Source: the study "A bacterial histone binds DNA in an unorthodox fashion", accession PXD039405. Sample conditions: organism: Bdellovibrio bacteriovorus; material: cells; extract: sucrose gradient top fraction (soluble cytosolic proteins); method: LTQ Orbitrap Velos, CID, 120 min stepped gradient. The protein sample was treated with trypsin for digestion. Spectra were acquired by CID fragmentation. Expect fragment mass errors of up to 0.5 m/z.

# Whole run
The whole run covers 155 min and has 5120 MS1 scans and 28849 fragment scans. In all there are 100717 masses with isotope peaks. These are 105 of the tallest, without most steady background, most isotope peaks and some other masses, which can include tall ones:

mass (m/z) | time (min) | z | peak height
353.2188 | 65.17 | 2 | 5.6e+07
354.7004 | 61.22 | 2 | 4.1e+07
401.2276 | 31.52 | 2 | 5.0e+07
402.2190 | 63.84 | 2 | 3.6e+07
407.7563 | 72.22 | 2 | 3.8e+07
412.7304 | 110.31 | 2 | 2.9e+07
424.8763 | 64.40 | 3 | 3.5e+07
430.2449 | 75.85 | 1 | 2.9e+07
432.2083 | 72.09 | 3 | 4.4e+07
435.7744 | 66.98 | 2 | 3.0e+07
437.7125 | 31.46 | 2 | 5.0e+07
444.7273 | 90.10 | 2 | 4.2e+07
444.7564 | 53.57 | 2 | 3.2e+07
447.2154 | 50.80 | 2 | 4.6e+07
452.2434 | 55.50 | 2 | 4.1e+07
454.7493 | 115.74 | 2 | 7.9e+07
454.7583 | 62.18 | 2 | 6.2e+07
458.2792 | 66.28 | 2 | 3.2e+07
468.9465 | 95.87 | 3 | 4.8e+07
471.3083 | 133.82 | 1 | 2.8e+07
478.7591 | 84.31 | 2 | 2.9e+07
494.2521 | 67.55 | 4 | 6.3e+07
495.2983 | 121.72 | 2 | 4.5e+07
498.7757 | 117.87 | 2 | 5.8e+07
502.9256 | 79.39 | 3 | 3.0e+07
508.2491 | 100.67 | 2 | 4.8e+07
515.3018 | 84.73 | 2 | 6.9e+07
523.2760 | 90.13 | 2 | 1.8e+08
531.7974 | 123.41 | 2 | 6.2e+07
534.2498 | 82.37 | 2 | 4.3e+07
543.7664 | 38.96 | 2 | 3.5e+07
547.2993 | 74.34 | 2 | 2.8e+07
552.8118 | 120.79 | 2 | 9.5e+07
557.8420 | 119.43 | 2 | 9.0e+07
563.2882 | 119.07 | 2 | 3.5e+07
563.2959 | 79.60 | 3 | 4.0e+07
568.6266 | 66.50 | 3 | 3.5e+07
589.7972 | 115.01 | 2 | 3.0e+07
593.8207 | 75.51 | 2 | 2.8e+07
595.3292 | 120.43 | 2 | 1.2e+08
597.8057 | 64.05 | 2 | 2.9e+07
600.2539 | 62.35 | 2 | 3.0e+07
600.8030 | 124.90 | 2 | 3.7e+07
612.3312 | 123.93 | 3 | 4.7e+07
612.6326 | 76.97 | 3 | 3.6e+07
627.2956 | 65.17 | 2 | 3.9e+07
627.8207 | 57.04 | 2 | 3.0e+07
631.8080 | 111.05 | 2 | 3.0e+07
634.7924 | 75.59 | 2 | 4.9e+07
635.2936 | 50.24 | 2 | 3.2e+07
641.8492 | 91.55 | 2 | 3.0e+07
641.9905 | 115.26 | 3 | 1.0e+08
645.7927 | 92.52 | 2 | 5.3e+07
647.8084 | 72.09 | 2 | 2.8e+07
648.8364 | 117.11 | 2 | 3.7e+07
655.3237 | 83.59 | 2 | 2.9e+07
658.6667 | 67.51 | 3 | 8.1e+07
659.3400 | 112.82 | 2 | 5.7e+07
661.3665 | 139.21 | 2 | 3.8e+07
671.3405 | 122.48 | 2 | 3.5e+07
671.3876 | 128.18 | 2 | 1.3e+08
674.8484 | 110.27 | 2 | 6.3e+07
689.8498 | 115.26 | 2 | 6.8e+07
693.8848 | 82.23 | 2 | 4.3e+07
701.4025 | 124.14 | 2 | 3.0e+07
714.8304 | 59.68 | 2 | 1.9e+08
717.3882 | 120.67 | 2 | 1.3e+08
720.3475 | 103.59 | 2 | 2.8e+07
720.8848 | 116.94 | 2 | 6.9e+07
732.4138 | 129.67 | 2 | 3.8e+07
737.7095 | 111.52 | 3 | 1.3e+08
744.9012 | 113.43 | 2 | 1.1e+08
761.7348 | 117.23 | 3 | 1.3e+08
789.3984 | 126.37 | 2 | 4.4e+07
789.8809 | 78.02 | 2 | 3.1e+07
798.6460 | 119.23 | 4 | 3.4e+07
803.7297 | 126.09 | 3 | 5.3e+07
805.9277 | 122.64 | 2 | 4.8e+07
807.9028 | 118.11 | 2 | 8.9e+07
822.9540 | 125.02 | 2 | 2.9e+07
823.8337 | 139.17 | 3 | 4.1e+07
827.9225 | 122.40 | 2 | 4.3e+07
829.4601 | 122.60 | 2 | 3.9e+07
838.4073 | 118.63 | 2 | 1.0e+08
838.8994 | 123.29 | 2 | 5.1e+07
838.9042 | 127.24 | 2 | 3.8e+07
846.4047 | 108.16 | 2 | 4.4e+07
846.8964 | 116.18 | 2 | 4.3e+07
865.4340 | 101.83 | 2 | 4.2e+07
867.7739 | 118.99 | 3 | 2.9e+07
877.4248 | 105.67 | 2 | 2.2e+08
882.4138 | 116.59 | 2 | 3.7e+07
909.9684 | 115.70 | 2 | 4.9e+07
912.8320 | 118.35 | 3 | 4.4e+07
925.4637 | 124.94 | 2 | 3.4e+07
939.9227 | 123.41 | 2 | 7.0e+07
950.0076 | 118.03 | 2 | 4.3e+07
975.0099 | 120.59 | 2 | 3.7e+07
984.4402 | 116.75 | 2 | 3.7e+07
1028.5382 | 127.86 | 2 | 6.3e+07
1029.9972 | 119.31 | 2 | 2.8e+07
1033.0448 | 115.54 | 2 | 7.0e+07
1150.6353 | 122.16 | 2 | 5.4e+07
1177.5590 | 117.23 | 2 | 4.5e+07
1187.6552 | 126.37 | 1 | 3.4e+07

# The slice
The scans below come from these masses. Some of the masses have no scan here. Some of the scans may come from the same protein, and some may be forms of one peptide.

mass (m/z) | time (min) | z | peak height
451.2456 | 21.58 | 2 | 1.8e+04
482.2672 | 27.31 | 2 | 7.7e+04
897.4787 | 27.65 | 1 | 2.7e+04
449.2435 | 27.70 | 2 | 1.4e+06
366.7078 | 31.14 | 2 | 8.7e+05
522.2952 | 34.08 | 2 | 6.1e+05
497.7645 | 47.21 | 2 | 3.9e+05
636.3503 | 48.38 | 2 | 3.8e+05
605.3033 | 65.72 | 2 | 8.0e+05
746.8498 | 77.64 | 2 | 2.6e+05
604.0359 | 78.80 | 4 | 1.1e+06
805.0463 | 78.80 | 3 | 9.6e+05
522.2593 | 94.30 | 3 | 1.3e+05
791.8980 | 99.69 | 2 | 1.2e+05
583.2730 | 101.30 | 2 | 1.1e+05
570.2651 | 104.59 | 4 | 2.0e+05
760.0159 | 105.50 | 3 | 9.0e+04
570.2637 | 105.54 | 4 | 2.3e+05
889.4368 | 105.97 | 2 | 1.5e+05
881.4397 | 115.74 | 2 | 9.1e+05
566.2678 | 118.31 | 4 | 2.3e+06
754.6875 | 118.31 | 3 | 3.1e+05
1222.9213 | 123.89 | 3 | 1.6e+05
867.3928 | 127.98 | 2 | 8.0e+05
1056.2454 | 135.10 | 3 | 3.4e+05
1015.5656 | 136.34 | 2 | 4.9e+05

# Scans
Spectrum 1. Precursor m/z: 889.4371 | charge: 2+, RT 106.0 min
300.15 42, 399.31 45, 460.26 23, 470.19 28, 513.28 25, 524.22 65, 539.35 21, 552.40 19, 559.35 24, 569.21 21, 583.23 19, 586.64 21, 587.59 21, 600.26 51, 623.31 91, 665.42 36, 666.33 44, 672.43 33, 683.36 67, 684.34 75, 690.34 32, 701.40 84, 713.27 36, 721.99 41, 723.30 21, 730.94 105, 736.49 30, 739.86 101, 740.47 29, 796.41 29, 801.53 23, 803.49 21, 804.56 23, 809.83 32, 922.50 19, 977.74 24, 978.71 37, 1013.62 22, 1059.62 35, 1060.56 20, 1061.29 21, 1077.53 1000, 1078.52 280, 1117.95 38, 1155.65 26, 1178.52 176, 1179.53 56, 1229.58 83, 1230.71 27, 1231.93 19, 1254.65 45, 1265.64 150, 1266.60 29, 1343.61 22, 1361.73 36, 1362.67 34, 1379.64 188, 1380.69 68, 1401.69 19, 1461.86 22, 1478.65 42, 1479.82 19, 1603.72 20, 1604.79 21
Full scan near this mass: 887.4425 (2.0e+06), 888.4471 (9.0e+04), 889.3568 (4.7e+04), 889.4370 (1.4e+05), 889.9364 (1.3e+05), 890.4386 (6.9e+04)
Interpreted peaks: 524.22 y4; 623.31 y5 +V; 736.49 y6 +I; 1077.53 y9 +PED; 539.35 y9^2; 1178.52 y10 +T; 1265.64 y11 +S; 1379.64 y12 +N; 690.34 y12^2; 1478.65 y13 +V; 739.86 y13^2; 796.41 y14^2 +I; 300.15 b3 +DAI; 399.31 b4 +V; 513.28 b5 +N; 600.26 b6 +S; 701.40 b7 +T; 1155.65 b11; 1254.65 b12 +V; 1401.69 b13 +M(ox); 1603.72 b15 +TT; 1059.62 y9-H2O; 1361.73 y12-H2O; 730.94 y13-H2O^2; 583.23 b6-NH3; 683.36 b7-H2O; 684.34 b7-NH3; 1078.52 y9 M+1; 1179.53 y10 M+1; 1266.60 y11 M+1; 1380.69 y12 M+1; 1479.82 y13 M+1; 1604.79 b15 M+1
Proposed sequence: DAIVNSTPEDIVM(ox)TTR (0.99)
Protein: 2-nitropropane dioxygenase (Bd2156, Q6ML62)

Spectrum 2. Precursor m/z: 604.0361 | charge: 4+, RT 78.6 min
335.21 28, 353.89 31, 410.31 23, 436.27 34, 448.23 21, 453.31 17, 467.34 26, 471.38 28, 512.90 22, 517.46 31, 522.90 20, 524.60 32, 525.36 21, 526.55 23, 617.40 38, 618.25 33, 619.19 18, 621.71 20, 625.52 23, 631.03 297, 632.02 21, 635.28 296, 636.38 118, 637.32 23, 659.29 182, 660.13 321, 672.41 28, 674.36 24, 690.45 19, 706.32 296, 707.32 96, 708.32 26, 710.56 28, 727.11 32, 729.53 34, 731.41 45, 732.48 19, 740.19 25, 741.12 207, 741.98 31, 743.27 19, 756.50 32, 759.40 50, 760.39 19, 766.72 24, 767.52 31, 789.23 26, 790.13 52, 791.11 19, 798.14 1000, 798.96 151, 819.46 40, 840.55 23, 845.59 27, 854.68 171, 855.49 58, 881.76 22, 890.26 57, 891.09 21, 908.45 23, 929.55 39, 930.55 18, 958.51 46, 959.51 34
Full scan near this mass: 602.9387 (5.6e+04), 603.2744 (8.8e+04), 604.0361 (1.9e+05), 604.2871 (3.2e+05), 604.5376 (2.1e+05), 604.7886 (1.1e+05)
Interpreted peaks: 436.27 y3 +C(cam)EK; 635.28 y5 +QA; 706.32 y6 +A; 819.46 y7 +L; 631.03 b11^2; 659.29 b12^2 +G; 798.14 b14^2 +YN; 854.68 b15^2 +L; 741.12 y13^2 or b13^2; 636.38 y5 M+1; 707.32 y6 M+1
Proposed sequence: HLSDNTQHDLVGYNLAQAC(cam)EK (0.99)
Protein: HEPN domain-containing protein (Bd0786, Q6MPQ9)

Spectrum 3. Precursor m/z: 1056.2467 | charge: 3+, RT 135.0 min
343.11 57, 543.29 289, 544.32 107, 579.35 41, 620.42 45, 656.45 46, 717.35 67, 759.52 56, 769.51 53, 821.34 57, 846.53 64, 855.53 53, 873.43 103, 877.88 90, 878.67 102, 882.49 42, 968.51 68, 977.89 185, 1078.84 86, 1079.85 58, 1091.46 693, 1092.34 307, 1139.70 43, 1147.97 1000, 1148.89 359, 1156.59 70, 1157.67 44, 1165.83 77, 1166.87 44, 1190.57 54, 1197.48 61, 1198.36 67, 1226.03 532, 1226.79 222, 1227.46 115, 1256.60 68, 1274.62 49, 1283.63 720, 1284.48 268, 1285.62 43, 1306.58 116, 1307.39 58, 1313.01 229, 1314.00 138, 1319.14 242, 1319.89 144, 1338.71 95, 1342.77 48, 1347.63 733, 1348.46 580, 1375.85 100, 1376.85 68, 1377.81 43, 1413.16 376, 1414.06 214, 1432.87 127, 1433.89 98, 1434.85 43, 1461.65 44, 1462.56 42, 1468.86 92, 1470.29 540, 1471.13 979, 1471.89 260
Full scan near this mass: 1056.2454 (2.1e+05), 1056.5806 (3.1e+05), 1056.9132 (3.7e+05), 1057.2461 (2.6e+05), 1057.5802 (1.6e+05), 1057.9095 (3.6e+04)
Interpreted peaks: 543.29 y4; 656.45 y5 +I; 769.51 y6 +L; 1078.84 y9 +PLV; 1165.83 y10 +S; 1375.85 y12 +PI; 1432.87 y13 +G; 877.88 y17^2; 977.89 y20^2 +AGA; 1091.46 y23^2 +AVG; 1147.97 y24^2 +I; 1197.48 y25^2 +V; 1226.03 y26^2 +G; 1283.63 y27^2 +D; 1319.14 y28^2 +A; 1347.63 y29^2 +G; 1413.16 y30^2 +M; 1470.29 y31^2 +D; 343.11 b3 +VQD; 717.35 b7; 873.43 b9 +GV; 1156.59 b12 +IAV; 1313.01 b29^2; 1190.57 b27-H2O^2; 1338.71 y29-NH3^2 or y29-H2O^2; 544.32 y4 M+1; 1079.85 y9 M+1; 1157.67 b12 M+1; 1166.87 y10 M+1; 1376.85 y12 M+1; 1433.89 y13 M+1
Proposed sequence: VQDMGADGVIAVGAGAGGHAGPISPLVLIPWLK (0.99)
Protein: 2-nitropropane dioxygenase (Bd2156, Q6ML62)

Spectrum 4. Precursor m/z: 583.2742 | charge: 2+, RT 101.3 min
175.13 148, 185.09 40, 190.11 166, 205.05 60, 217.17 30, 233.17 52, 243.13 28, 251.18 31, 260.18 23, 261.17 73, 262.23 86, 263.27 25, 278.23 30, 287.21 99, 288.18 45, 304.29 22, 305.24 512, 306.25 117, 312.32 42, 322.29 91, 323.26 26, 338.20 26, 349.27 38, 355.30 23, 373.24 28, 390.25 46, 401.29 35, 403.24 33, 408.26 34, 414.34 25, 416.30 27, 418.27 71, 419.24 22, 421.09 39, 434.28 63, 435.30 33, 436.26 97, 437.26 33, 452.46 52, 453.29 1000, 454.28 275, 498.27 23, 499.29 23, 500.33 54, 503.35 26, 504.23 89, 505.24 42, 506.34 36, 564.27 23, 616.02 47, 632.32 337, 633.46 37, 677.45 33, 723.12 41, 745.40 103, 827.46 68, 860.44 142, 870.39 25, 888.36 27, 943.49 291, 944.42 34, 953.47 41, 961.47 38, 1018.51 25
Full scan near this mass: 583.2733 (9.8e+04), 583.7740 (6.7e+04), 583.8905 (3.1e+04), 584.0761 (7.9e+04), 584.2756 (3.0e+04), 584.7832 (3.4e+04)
Interpreted peaks: 349.27 y3 +AMK; 632.32 y5 +PW; 745.40 y6 +L; 373.24 y6^2; 860.44 y7 +D; 961.47 y8 +T; 1018.51 y9 +G; 205.05 b2 +M(ox)G; 421.09 b4 +TD; 888.36 b8; 260.18 y2-H2O; 261.17 y2-NH3; 943.49 y8-H2O; 870.39 b8-H2O; 633.46 y5 M+1
Proposed sequence: M(ox)GTDLPWAMK (0.99)
Protein: 2-nitropropane dioxygenase (Bd2156, Q6ML62)

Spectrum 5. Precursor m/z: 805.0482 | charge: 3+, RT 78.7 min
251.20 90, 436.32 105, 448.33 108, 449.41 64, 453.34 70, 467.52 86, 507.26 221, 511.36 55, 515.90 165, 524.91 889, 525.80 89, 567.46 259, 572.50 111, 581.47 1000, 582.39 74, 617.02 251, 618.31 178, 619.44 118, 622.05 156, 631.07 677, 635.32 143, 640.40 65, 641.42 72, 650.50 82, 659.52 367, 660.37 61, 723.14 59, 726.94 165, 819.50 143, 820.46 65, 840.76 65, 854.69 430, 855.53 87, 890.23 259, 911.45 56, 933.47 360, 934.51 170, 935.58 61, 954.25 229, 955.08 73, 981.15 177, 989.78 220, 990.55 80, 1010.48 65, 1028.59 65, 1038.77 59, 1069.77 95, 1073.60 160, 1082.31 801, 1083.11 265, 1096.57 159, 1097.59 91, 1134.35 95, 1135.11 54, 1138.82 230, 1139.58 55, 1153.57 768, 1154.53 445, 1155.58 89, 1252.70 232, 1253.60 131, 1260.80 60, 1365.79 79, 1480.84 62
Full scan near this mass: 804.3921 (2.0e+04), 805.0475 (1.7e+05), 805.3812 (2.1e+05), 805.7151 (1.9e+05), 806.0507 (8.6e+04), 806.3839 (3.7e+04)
Same neutral mass as scan 2, in a different charge state and at about the same time. The peaks in common include that scan's b11^2, b12^2, b15^2, y3, y5 and y7.
Interpreted peaks: 436.32 y3 +C(cam)EK; 507.26 y4 +A; 635.32 y5 +Q; 819.50 y7 +LA; 1096.57 y9 +YN; 1153.57 y10 +G; 1252.70 y11 +V; 1365.79 y12 +L; 981.15 y17^2; 1038.77 y18^2 +D; 1082.31 y19^2 +S; 1138.82 y20^2 +L; 251.20 b2 +HL; 453.34 b4 +SD; 524.91 b9^2; 581.47 b10^2 +L; 1260.80 b11 +V; 631.07 b11^2; 659.52 b12^2 +G; 854.69 b15^2 +YNL; 890.23 b16^2 +A; 954.25 b17^2 +Q; 989.78 b18^2 +A; 1069.77 b19^2 +C(cam); 1134.35 b20^2 +E; 572.50 b10-H2O^2; 622.05 b11-H2O^2; 650.50 b12-H2O^2; 640.40 a6; 467.52 y8^2 or b8^2; 933.47 y8 or b8; 820.46 y7 M+1; 1097.59 y9 M+1; 1154.53 y10 M+1; 1253.60 y11 M+1
Proposed sequence: HLSDNTQHDLVGYNLAQAC(cam)EK (0.99)
Protein: HEPN domain-containing protein (Bd0786, Q6MPQ9)

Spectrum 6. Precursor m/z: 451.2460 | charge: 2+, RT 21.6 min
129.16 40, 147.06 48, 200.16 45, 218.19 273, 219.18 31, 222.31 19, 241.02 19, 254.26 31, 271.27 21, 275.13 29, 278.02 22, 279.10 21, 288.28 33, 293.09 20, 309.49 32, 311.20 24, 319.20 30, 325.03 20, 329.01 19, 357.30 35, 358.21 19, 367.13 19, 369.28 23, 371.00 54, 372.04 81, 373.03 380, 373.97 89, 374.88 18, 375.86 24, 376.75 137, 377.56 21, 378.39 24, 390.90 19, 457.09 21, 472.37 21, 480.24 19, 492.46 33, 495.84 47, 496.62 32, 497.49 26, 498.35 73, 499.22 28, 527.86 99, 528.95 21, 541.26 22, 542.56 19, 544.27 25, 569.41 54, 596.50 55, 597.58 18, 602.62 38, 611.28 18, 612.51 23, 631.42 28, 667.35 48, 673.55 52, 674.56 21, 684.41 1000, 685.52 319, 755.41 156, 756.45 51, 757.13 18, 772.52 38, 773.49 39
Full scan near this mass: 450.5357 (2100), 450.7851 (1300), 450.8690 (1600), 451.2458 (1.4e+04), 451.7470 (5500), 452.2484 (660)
Interpreted peaks: 147.06 y1 +K; 218.19 y2 +A; 631.42 y6; 373.03 y7^2 +N; 271.27 b2 +RN; 498.35 b4 +IN; 569.41 b5 +A; 684.41 b6 +D; 755.41 b7 +A; 200.16 y2-H2O; 254.26 b2-NH3; 667.35 b6-NH3; 499.22 b4 M+1; 685.52 b6 M+1; 756.45 b7 M+1
Proposed sequence: RNINADAK (0.99)
Protein: DM2 domain-containing protein (Bd1337, Q6MNC2)

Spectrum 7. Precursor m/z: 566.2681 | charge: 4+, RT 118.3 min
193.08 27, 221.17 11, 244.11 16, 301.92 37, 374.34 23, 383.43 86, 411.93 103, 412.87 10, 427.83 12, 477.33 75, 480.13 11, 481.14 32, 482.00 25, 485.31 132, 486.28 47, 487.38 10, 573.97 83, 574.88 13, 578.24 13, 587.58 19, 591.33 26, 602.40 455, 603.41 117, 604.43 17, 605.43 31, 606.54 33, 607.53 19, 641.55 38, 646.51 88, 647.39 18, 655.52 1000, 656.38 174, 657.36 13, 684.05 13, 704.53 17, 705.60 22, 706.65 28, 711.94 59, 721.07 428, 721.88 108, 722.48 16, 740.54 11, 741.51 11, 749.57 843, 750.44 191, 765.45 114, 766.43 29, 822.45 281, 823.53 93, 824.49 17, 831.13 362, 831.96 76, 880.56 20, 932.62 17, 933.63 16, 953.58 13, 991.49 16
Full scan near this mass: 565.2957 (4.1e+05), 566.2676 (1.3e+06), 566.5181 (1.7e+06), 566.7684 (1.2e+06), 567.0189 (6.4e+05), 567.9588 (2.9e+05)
Interpreted peaks: 374.34 y3 +NLK; 602.40 y5 +VE; 301.92 y5^2; 765.45 y6 +Y; 383.43 y6^2; 822.45 y7 +G; 411.93 y7^2; 477.33 y8^2 +M; 573.97 b9^2; 655.52 b10^2 +Y; 721.07 b11^2 +M; 481.14 b11^3; 749.57 b12^2 +G; 831.13 b13^2 +Y; 880.56 b14^2 +V; 485.31 y4-H2O; 646.51 b10-H2O^2; 603.41 y5 M+1; 766.43 y6 M+1; 823.53 y7 M+1
Proposed sequence: KDERLDMEEYMGYVENLK (0.99)
Protein: HEPN domain-containing protein (Bd0786, Q6MPQ9)

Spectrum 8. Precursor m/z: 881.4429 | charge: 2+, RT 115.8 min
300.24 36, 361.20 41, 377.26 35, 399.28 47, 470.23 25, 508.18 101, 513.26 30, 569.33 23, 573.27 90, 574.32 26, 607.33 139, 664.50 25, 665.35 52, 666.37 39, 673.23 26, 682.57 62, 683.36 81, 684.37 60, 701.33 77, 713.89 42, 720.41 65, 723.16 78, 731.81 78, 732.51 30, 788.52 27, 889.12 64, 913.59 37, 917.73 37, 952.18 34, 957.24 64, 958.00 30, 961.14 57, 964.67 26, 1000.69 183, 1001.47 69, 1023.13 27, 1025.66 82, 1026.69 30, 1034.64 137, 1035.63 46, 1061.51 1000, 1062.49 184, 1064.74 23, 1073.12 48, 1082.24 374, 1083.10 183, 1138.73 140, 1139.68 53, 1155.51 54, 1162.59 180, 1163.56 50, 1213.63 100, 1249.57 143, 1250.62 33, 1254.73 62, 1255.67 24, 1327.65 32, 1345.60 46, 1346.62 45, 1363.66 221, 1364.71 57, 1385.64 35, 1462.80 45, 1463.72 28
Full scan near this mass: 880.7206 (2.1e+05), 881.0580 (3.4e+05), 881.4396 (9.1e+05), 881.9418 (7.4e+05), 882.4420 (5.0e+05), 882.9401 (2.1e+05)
Against scan 1, the neutral mass is about 15.99 Da lighter. Recurring here: that scan's b3, b4, b5, b7, b11 and b12. Moved by the same mass: scan 1's b13 to 1385.64, y4 to 508.18, y5 to 607.33, y6 to 720.41, y9 to 1061.51.
Interpreted peaks: 377.26 y3 +TTR; 508.18 y4 +M; 607.33 y5 +V; 720.41 y6 +I; 1061.51 y9 +PED; 1162.59 y10 +T; 1249.57 y11 +S; 1363.66 y12 +N; 1462.80 y13 +V; 731.81 y13^2; 788.52 y14^2 +I; 300.24 b3 +DAI; 399.28 b4 +V; 513.26 b5 +N; 701.33 b7 +ST; 1155.51 b11; 1254.73 b12 +V; 1385.64 b13 +M; 1345.60 y12-H2O; 683.36 b7-H2O; 573.27 y10-H2O^2 or y10-NH3^2; 1062.49 y9 M+1; 1163.56 y10 M+1; 1250.62 y11 M+1; 1255.67 b12 M+1; 1364.71 y12 M+1; 1463.72 y13 M+1
Proposed sequence: DAIVNSTPEDIVMTTR (0.99)
Protein: 2-nitropropane dioxygenase (Bd2156, Q6ML62)

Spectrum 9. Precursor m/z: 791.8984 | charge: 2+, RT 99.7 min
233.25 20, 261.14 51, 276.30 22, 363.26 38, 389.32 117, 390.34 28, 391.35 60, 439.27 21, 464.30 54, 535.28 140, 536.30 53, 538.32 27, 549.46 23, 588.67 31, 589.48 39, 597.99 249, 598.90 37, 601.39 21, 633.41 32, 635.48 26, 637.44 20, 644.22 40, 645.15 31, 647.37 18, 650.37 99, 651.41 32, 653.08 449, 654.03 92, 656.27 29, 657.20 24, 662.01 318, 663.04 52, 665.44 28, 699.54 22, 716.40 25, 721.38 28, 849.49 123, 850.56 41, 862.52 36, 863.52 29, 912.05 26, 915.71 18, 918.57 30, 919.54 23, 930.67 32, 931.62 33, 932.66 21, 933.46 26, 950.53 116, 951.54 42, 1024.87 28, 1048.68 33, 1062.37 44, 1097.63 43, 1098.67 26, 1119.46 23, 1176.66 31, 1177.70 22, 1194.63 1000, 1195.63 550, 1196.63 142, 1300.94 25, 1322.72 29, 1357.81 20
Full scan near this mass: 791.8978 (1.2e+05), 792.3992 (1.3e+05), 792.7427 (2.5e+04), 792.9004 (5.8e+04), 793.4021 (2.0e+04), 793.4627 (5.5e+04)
Interpreted peaks: 276.30 y2 +TR; 363.26 y3 +S; 464.30 y4 +T; 535.28 y5 +A; 650.37 y6 +D; 721.38 y7 +A; 849.49 y8 +Q; 950.53 y9 +T; 1097.63 y10 +F; 549.46 y10^2; 1194.63 y11 +P; 597.99 y11^2; 1322.72 y12 +Q; 662.01 y12^2; 261.14 b2 +LF; 389.32 b3 +Q; 633.41 b5 +PF; 862.52 b7 +TQ; 1048.68 b9 +AD; 1119.46 b10 +A; 1176.66 y11-H2O; 653.08 y12-H2O^2; 716.40 b6-H2O; 233.25 a2; 390.34 b3 M+1; 536.30 y5 M+1; 651.41 y6 M+1; 850.56 y8 M+1; 951.54 y9 M+1; 1098.67 y10 M+1; 1195.63 y11 M+1
Proposed sequence: LFQPFTQADATSTR (0.99)
Protein: histidine kinase (Bd1828, Q6MM20)

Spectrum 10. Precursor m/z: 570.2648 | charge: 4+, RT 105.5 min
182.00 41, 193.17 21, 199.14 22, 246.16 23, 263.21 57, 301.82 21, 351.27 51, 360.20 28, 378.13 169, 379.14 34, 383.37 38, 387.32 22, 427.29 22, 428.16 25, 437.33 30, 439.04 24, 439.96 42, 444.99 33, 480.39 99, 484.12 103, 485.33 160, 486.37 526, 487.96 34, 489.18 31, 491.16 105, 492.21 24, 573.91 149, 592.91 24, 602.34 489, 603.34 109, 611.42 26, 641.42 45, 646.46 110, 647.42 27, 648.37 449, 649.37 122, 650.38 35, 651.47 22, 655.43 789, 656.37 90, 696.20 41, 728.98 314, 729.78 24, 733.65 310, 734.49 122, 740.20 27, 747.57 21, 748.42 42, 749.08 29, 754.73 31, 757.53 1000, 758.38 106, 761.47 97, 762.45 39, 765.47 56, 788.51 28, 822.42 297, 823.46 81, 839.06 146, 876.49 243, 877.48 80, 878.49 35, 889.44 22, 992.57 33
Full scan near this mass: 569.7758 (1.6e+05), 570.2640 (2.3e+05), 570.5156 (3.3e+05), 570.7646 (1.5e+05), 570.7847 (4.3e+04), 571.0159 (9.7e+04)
Compared with scan 7, this peptide measures about 15.99 Da heavier. The peaks in common include that scan's b9^2, b10^2, y5, y6 and y7. Moved by the same mass, divided by the ion's charge: scan 7's b11^2 to 728.98, b11^3 to 486.37, b13^2 to 839.06.
Interpreted peaks: 602.34 y5; 765.47 y6 +Y; 822.42 y7 +G; 761.47 y12^2; 573.91 b9^2; 655.43 b10^2 +Y; 728.98 b11^2 +M(ox); 486.37 b11^3; 839.06 b13^2 +GY; 646.46 b10-H2O^2; 485.33 y8^2 or y4-H2O; 757.53 b12^2 or b6; 603.34 y5 M+1; 823.46 y7 M+1
Proposed sequence: KDERLDMEEYM(ox)GYVENLK (0.90)
Protein: HEPN domain-containing protein (Bd0786, Q6MPQ9)

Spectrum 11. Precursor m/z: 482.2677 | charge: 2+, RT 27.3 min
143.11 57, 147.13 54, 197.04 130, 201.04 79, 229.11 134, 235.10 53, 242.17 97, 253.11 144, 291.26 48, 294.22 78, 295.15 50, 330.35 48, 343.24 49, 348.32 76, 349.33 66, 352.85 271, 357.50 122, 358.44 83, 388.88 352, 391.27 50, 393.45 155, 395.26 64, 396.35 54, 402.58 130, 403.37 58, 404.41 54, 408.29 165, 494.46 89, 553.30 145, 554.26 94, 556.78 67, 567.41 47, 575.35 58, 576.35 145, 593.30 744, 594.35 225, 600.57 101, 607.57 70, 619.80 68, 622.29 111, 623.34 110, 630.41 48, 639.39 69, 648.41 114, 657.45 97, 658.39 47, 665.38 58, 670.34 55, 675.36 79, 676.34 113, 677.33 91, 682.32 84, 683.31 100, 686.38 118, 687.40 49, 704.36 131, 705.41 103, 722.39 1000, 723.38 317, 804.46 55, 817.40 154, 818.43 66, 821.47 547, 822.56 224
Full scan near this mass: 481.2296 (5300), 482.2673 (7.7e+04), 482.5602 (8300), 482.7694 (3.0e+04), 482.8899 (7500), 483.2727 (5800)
Interpreted peaks: 147.13 y1 +K; 294.22 y2 +F; 408.29 y3 +N; 665.38 y6 +DAA; 670.34 b7; 817.40 b8 +F; 391.27 y3-NH3; 143.11 a2; 818.43 b8 M+1
Proposed sequence: GLKDAANFK (0.15); AVAVFSNGAK (0.15)

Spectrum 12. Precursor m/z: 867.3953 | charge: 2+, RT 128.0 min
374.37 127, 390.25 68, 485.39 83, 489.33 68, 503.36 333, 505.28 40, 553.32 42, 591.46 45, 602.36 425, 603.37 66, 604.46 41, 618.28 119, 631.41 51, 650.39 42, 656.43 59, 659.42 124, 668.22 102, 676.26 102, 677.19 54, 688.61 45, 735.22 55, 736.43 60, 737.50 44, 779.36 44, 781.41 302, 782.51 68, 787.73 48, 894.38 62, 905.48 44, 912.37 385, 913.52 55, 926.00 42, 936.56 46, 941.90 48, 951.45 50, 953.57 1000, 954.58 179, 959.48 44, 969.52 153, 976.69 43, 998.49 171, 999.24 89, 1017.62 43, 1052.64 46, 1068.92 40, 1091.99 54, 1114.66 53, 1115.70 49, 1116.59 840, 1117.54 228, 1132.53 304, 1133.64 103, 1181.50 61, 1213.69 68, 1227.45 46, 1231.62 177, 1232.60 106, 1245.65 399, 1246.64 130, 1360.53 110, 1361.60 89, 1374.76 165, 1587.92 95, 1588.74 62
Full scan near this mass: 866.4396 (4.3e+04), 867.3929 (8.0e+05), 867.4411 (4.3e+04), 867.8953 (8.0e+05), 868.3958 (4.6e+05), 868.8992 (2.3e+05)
Interpreted peaks: 374.37 y3 +NLK; 503.36 y4 +E; 602.36 y5 +V; 953.57 y8 +MGY; 1116.59 y9 +Y; 1245.65 y10 +E; 1374.76 y11 +E; 489.33 b4; 618.28 b5 +E; 781.41 b6 +Y; 912.37 b7 +M; 969.52 b8 +G; 1132.53 b9 +Y; 1231.62 b10 +V; 1360.53 b11 +E; 1587.92 b13 +NL; 485.39 y4-H2O; 936.56 y8-NH3; 894.38 b7-H2O; 951.45 b8-H2O; 1213.69 b10-H2O; 603.37 y5 M+1; 782.51 b6 M+1; 913.52 b7 M+1; 954.58 y8 M+1; 1117.54 y9 M+1; 1133.64 b9 M+1; 1232.60 b10 M+1; 1246.64 y10 M+1; 1361.60 b11 M+1; 1588.74 b13 M+1
Proposed sequence: LDMEEYMGYVENLK (0.99)
Protein: HEPN domain-containing protein (Bd0786, Q6MPQ9)

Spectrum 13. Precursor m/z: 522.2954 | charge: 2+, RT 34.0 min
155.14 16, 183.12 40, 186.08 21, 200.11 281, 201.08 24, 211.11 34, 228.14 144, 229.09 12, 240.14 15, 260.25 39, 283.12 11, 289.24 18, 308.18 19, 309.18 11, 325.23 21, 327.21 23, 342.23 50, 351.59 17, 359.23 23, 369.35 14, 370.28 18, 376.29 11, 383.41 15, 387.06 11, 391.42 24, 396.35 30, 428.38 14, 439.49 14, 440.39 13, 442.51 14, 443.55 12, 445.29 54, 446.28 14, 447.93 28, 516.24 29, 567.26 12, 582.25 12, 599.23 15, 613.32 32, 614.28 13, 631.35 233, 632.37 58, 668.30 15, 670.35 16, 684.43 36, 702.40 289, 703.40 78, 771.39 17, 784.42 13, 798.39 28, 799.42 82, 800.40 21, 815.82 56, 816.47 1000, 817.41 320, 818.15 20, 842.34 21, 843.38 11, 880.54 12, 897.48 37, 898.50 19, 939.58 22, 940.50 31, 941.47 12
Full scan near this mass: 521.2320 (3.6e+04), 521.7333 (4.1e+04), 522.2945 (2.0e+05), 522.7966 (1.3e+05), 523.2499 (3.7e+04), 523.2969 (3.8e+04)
Interpreted peaks: 260.25 y2 +LK; 445.29 y3 +K(cam); 516.24 y4 +A; 631.35 y5 +D; 702.40 y6 +A; 816.47 y7 +N; 228.14 b2 +NI; 342.23 b3 +N; 897.48 b8; 613.32 y5-H2O; 684.43 y6-H2O; 798.39 y7-H2O; 799.42 y7-NH3; 211.11 b2-NH3; 325.23 b3-NH3; 200.11 a2; 446.28 y3 M+1; 614.28 y5-H2O M+1; 632.37 y5 M+1; 703.40 y6 M+1; 800.40 y7-NH3 M+1; 817.41 y7 M+1; 898.50 b8 M+1
Proposed sequence: NINADAK(cam)LK (0.90)
Protein: DM2 domain-containing protein (Bd1337, Q6MNC2)

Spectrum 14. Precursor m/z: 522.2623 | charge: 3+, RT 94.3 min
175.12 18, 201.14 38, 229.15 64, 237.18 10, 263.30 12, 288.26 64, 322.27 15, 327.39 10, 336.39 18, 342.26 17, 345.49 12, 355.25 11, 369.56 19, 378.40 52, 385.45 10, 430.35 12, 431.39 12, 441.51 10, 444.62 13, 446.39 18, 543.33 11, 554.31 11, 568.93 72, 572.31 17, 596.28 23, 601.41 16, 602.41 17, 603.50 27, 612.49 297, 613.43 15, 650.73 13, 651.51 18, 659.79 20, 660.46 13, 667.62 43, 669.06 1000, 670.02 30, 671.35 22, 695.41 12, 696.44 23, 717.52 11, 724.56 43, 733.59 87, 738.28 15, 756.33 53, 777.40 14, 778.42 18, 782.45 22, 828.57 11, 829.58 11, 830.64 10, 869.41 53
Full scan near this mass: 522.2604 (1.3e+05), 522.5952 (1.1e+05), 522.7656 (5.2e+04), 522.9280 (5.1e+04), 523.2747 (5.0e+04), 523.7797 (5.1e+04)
Interpreted peaks: no ion series assigned
Proposed sequence: unassigned

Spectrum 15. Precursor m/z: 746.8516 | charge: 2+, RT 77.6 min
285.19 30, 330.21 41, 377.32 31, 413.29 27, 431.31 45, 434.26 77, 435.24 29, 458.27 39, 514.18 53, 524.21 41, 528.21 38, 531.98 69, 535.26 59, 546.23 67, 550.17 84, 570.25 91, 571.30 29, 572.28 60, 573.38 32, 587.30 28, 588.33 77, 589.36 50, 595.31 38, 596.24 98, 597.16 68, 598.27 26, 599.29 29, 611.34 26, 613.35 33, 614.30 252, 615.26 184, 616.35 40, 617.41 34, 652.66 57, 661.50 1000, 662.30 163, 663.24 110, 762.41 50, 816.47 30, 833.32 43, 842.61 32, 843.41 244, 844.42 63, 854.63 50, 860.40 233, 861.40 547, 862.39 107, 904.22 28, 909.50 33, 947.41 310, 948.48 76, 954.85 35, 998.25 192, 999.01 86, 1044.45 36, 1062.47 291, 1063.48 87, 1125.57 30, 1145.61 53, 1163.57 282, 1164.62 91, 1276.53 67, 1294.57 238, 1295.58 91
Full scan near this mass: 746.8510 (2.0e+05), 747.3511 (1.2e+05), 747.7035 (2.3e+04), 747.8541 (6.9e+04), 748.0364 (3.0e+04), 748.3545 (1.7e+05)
Interpreted peaks: 377.32 y3 +SDR; 434.26 y4 +G; 535.26 y5 +T; 860.40 y8 +DLP; 947.41 y9 +S; 1062.47 y10 +D; 1163.57 y11 +T; 1294.57 y12 +M; 330.21 b3 +VVM; 431.31 b4 +T; 546.23 b5 +D; 861.40 b8 +SDL; 614.30 y6-H2O; 1044.45 y10-H2O; 1276.53 y12-H2O; 413.29 b4-H2O; 528.21 b5-H2O; 843.41 b8-H2O or y8-NH3; 435.24 y4 M+1; 862.39 b8 M+1; 948.48 y9 M+1; 1063.48 y10 M+1; 1164.62 y11 M+1; 1295.58 y12 M+1
Proposed sequence: VVMTDSDLPTGSDR (0.99)
Protein: 3-deoxy-manno-octulosonate cytidylyltransferase (kdsB, Q6MPP1)

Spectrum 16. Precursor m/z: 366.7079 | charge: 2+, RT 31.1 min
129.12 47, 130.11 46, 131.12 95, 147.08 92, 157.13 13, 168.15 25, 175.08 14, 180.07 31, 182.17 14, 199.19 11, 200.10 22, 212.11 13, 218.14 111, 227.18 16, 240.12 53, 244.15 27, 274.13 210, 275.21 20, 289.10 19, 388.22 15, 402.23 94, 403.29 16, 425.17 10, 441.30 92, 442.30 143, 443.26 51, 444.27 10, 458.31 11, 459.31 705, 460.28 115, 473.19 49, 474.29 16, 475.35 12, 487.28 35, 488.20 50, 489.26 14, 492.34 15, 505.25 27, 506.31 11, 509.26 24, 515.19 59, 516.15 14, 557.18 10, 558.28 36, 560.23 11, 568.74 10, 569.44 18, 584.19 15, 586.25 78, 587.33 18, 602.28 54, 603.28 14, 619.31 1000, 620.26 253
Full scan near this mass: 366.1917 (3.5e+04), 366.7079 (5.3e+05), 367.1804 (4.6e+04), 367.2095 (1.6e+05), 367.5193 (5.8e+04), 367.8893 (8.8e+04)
Interpreted peaks: 147.08 y1 +K; 402.23 y4 +AAI; 586.25 b6; 129.12 y1-H2O; 558.28 a6; 403.29 y4 M+1
Proposed sequence: QMAAAIK (0.45); AGDAKAAK picked at isotope +1 (0.25)
Protein: UDP-2,3-diacylglucosamine hydrolase (lpxH, Q8XCU1, Escherichia coli), if the peptide is right

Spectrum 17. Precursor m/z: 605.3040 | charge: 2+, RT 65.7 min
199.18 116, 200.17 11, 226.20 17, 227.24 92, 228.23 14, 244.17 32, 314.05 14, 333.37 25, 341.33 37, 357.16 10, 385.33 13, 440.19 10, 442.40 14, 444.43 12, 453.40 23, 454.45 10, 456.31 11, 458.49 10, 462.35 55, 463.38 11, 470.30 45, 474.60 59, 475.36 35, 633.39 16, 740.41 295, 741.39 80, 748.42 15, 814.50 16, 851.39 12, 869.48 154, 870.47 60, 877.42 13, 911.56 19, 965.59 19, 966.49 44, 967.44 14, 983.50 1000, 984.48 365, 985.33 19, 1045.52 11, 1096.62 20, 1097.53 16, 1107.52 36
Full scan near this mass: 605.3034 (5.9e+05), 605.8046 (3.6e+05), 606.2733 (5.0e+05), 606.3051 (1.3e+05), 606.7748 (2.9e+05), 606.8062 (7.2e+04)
Interpreted peaks: 333.37 y3 +SVK; 462.35 y4 +E; 740.41 y6 +YD; 869.48 y7 +E; 983.50 y8 +N; 227.24 b2 +LI; 341.33 b3 +N; 470.30 b4 +E; 633.39 b5 +Y; 748.42 b6 +D; 966.49 y8-NH3; 453.40 b4-NH3; 199.18 a2; 463.38 y4 M+1; 741.39 y6 M+1; 870.47 y7 M+1; 967.44 y8-NH3 M+1; 984.48 y8 M+1
Proposed sequence: LINEYDESVK (0.99)
Protein: 2-nitropropane dioxygenase (Bd2156, Q6ML62)

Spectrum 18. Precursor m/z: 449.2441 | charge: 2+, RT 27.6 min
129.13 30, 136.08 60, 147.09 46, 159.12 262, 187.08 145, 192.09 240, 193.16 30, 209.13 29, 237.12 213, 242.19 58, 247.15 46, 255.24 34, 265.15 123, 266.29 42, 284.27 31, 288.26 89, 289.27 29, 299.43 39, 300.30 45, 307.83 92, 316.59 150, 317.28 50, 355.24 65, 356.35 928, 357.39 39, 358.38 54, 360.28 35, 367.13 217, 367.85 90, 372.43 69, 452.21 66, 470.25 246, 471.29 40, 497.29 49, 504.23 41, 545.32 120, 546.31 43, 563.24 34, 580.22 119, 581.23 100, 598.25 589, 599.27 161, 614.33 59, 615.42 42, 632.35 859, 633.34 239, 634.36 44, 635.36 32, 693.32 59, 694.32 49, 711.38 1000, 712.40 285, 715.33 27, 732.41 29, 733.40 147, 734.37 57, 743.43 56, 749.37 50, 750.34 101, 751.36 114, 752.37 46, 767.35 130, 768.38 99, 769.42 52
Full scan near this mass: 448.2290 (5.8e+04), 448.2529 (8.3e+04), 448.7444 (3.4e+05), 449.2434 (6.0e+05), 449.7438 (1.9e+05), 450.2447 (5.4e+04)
Interpreted peaks: 147.09 y1 +K; 284.27 y2 +H; 355.24 y3 +A; 470.25 y4 +D; 598.25 y5 +Q; 711.38 y6 +I; 356.35 y6^2; 187.08 b2 +SV; 614.33 b6; 751.36 b7 +H; 129.13 y1-H2O; 452.21 y4-H2O; 693.32 y6-H2O; 733.40 b7-H2O; 159.12 a2; 471.29 y4 M+1; 599.27 y5 M+1; 712.40 y6 M+1; 752.37 b7 M+1
Proposed sequence: SVIQDAHK (0.99)
Protein: 2-nitropropane dioxygenase (Bd2156, Q6ML62)

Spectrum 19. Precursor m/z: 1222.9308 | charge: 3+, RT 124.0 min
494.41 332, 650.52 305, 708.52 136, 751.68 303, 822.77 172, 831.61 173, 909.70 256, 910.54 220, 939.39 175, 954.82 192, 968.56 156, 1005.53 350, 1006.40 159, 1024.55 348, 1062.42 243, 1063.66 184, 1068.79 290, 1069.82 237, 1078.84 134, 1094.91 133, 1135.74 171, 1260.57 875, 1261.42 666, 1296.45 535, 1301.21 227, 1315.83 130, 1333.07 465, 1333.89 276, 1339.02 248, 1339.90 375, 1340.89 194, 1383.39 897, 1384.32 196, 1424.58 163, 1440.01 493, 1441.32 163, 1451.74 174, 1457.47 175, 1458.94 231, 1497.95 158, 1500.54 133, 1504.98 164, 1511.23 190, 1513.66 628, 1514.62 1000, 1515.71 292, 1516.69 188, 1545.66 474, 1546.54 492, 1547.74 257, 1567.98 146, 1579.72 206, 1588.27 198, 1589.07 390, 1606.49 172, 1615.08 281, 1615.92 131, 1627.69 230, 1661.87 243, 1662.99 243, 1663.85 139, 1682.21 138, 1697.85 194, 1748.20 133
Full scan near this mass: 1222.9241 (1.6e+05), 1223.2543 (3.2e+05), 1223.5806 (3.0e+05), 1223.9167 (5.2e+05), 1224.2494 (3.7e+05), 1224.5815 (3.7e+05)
Interpreted peaks: no ion series assigned
Proposed sequence: none found

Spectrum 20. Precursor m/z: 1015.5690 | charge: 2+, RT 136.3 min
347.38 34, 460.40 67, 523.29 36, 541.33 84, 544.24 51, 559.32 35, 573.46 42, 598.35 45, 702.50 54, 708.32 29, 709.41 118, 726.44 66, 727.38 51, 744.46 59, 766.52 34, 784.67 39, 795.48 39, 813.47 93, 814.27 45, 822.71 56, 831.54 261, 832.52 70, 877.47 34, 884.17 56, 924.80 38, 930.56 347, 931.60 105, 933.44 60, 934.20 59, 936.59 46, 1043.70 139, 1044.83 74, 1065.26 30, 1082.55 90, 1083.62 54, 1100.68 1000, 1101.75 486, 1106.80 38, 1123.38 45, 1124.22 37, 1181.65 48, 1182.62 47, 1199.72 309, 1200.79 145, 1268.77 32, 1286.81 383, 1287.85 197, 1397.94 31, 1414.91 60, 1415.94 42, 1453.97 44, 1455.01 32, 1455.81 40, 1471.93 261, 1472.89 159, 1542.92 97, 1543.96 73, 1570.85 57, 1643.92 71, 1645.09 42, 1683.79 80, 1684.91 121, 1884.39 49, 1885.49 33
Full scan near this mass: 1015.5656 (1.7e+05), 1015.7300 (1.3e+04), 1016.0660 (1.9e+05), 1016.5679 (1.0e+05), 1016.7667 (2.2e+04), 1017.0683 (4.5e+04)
Interpreted peaks: 347.38 y3 +TVK; 460.40 y4 +L; 573.46 y5 +I; 702.50 y6 +E; 1043.70 y9 +LVE; 1100.68 y10 +G; 1286.81 y12 +SV; 1414.91 y13 +Q; 1471.93 y14 +G; 1542.92 y15 +A; 1643.92 y16 +T; 822.71 y16^2; 559.32 b5; 744.46 b7 +GQ; 1570.85 b15; 1683.79 b16 +L; 1268.77 y12-H2O; 1397.94 y13-NH3; 1453.97 y14-H2O; 541.33 b5-H2O; 598.35 b6-H2O; 726.44 b7-H2O; 813.47 b8-H2O; 1082.55 b11-H2O; 1181.65 b12-H2O; 831.54 y7 or b8; 930.56 y8 or b9; 1199.72 y11 or b12; 814.27 b8-H2O M+1; 1044.83 y9 M+1; 1101.75 y10 M+1; 1287.85 y12 M+1; 1415.94 y13 M+1; 1455.01 y14-H2O M+1; 1472.89 y14 M+1; 1543.96 y15 M+1; 1645.09 y16 M+1
Proposed sequence: TVWTAGQSVGLVEEILTVK (0.99)
Protein: 2-nitropropane dioxygenase (Bd2156, Q6ML62)

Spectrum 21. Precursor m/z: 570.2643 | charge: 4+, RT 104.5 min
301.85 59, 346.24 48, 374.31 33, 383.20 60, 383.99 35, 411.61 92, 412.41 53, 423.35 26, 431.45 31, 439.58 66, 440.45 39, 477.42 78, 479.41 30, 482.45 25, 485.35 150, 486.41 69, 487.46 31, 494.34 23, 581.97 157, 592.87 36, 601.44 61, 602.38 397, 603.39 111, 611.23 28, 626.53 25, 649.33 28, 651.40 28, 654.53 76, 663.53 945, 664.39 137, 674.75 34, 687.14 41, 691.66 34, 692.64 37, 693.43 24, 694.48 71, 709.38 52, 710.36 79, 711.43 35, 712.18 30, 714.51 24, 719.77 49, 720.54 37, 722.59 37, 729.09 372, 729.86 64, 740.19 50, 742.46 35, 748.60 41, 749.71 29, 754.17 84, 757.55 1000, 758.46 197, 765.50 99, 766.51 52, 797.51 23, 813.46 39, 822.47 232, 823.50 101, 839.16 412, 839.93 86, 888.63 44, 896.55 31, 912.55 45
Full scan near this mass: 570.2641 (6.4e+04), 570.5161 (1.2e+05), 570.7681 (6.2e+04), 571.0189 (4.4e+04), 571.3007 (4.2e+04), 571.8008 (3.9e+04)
The same precursor as scan 10. A modification may sit on another residue here, which would move the fragments between the two sites. Shared peaks include scan 10's b11^2, b13^2, y5, y6 and y7.
Interpreted peaks: 374.31 y3 +NLK; 602.38 y5 +VE; 765.50 y6 +Y; 822.47 y7 +G; 581.97 b9^2; 663.53 b10^2 +Y; 729.09 b11^2 +M; 839.16 b13^2 +GY; 485.35 y4-H2O; 757.55 b12^2 or b6; 603.39 y5 M+1; 766.51 y6 M+1; 823.50 y7 M+1
Proposed sequence: KDERLDM(ox)EEYMGYVENLK (0.98)
Protein: HEPN domain-containing protein (Bd0786, Q6MPQ9)

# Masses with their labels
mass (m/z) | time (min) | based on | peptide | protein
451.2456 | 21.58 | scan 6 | RNINADAK | DM2 domain-containing protein (Q6MNC2)
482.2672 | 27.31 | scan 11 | GLKDAANFK (only a guess) | -
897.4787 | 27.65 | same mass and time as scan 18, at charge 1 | SVIQDAHK | 2-nitropropane dioxygenase (Q6ML62)
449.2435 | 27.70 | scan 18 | SVIQDAHK | 2-nitropropane dioxygenase (Q6ML62)
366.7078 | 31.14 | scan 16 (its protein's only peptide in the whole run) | QMAAAIK (only a guess) | lpxH, if the peptide is right (rests on one peptide)
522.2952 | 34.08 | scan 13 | NINADAK(cam)LK | DM2 domain-containing protein (Q6MNC2)
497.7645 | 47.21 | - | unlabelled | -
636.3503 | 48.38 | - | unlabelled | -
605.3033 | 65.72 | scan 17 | LINEYDESVK | 2-nitropropane dioxygenase (Q6ML62)
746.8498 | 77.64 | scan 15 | VVMTDSDLPTGSDR | kdsB
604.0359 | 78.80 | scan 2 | HLSDNTQHDLVGYNLAQAC(cam)EK | HEPN domain-containing protein (Q6MPQ9)
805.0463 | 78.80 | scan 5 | HLSDNTQHDLVGYNLAQAC(cam)EK | HEPN domain-containing protein (Q6MPQ9)
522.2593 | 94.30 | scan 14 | unlabelled | -
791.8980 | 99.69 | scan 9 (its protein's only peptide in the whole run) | LFQPFTQADATSTR | histidine kinase (Q6MM20) (rests on one peptide)
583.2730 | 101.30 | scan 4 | M(ox)GTDLPWAMK | 2-nitropropane dioxygenase (Q6ML62)
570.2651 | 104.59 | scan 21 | KDERLDM(ox)EEYMGYVENLK | HEPN domain-containing protein (Q6MPQ9)
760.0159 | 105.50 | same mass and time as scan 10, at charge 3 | KDERLDMEEYM(ox)GYVENLK | HEPN domain-containing protein (Q6MPQ9)
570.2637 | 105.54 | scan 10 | KDERLDMEEYM(ox)GYVENLK | HEPN domain-containing protein (Q6MPQ9)
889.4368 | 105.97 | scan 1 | DAIVNSTPEDIVM(ox)TTR | 2-nitropropane dioxygenase (Q6ML62)
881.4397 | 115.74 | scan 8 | DAIVNSTPEDIVMTTR | 2-nitropropane dioxygenase (Q6ML62)
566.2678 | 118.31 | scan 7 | KDERLDMEEYMGYVENLK | HEPN domain-containing protein (Q6MPQ9)
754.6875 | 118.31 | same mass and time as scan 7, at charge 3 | KDERLDMEEYMGYVENLK | HEPN domain-containing protein (Q6MPQ9)
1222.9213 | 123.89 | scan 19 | unlabelled | -
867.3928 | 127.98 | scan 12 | LDMEEYMGYVENLK | HEPN domain-containing protein (Q6MPQ9)
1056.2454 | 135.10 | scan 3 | VQDMGADGVIAVGAGAGGHAGPISPLVLIPWLK | 2-nitropropane dioxygenase (Q6ML62)
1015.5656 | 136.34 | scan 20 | TVWTAGQSVGLVEEILTVK | 2-nitropropane dioxygenase (Q6ML62)

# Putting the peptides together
- Scans 1, 3, 4, 8, 17, 18 and 20: 6 peptides of 2-nitropropane dioxygenase (Bd2156, Q6ML62). These scans cover residues 108-115, 133-165, 215-230, 247-256, 291-309 and 315-324 of its 332 residues.
- Scans 2, 5, 7, 10, 12 and 21: 3 peptides of HEPN domain-containing protein (Bd0786, Q6MPQ9). These scans cover residues 22-42 and 100-117 of its 127 residues.
- Scans 6 and 13: 2 peptides of DM2 domain-containing protein (Bd1337, Q6MNC2). These scans cover residues 108-117 of its 140 residues.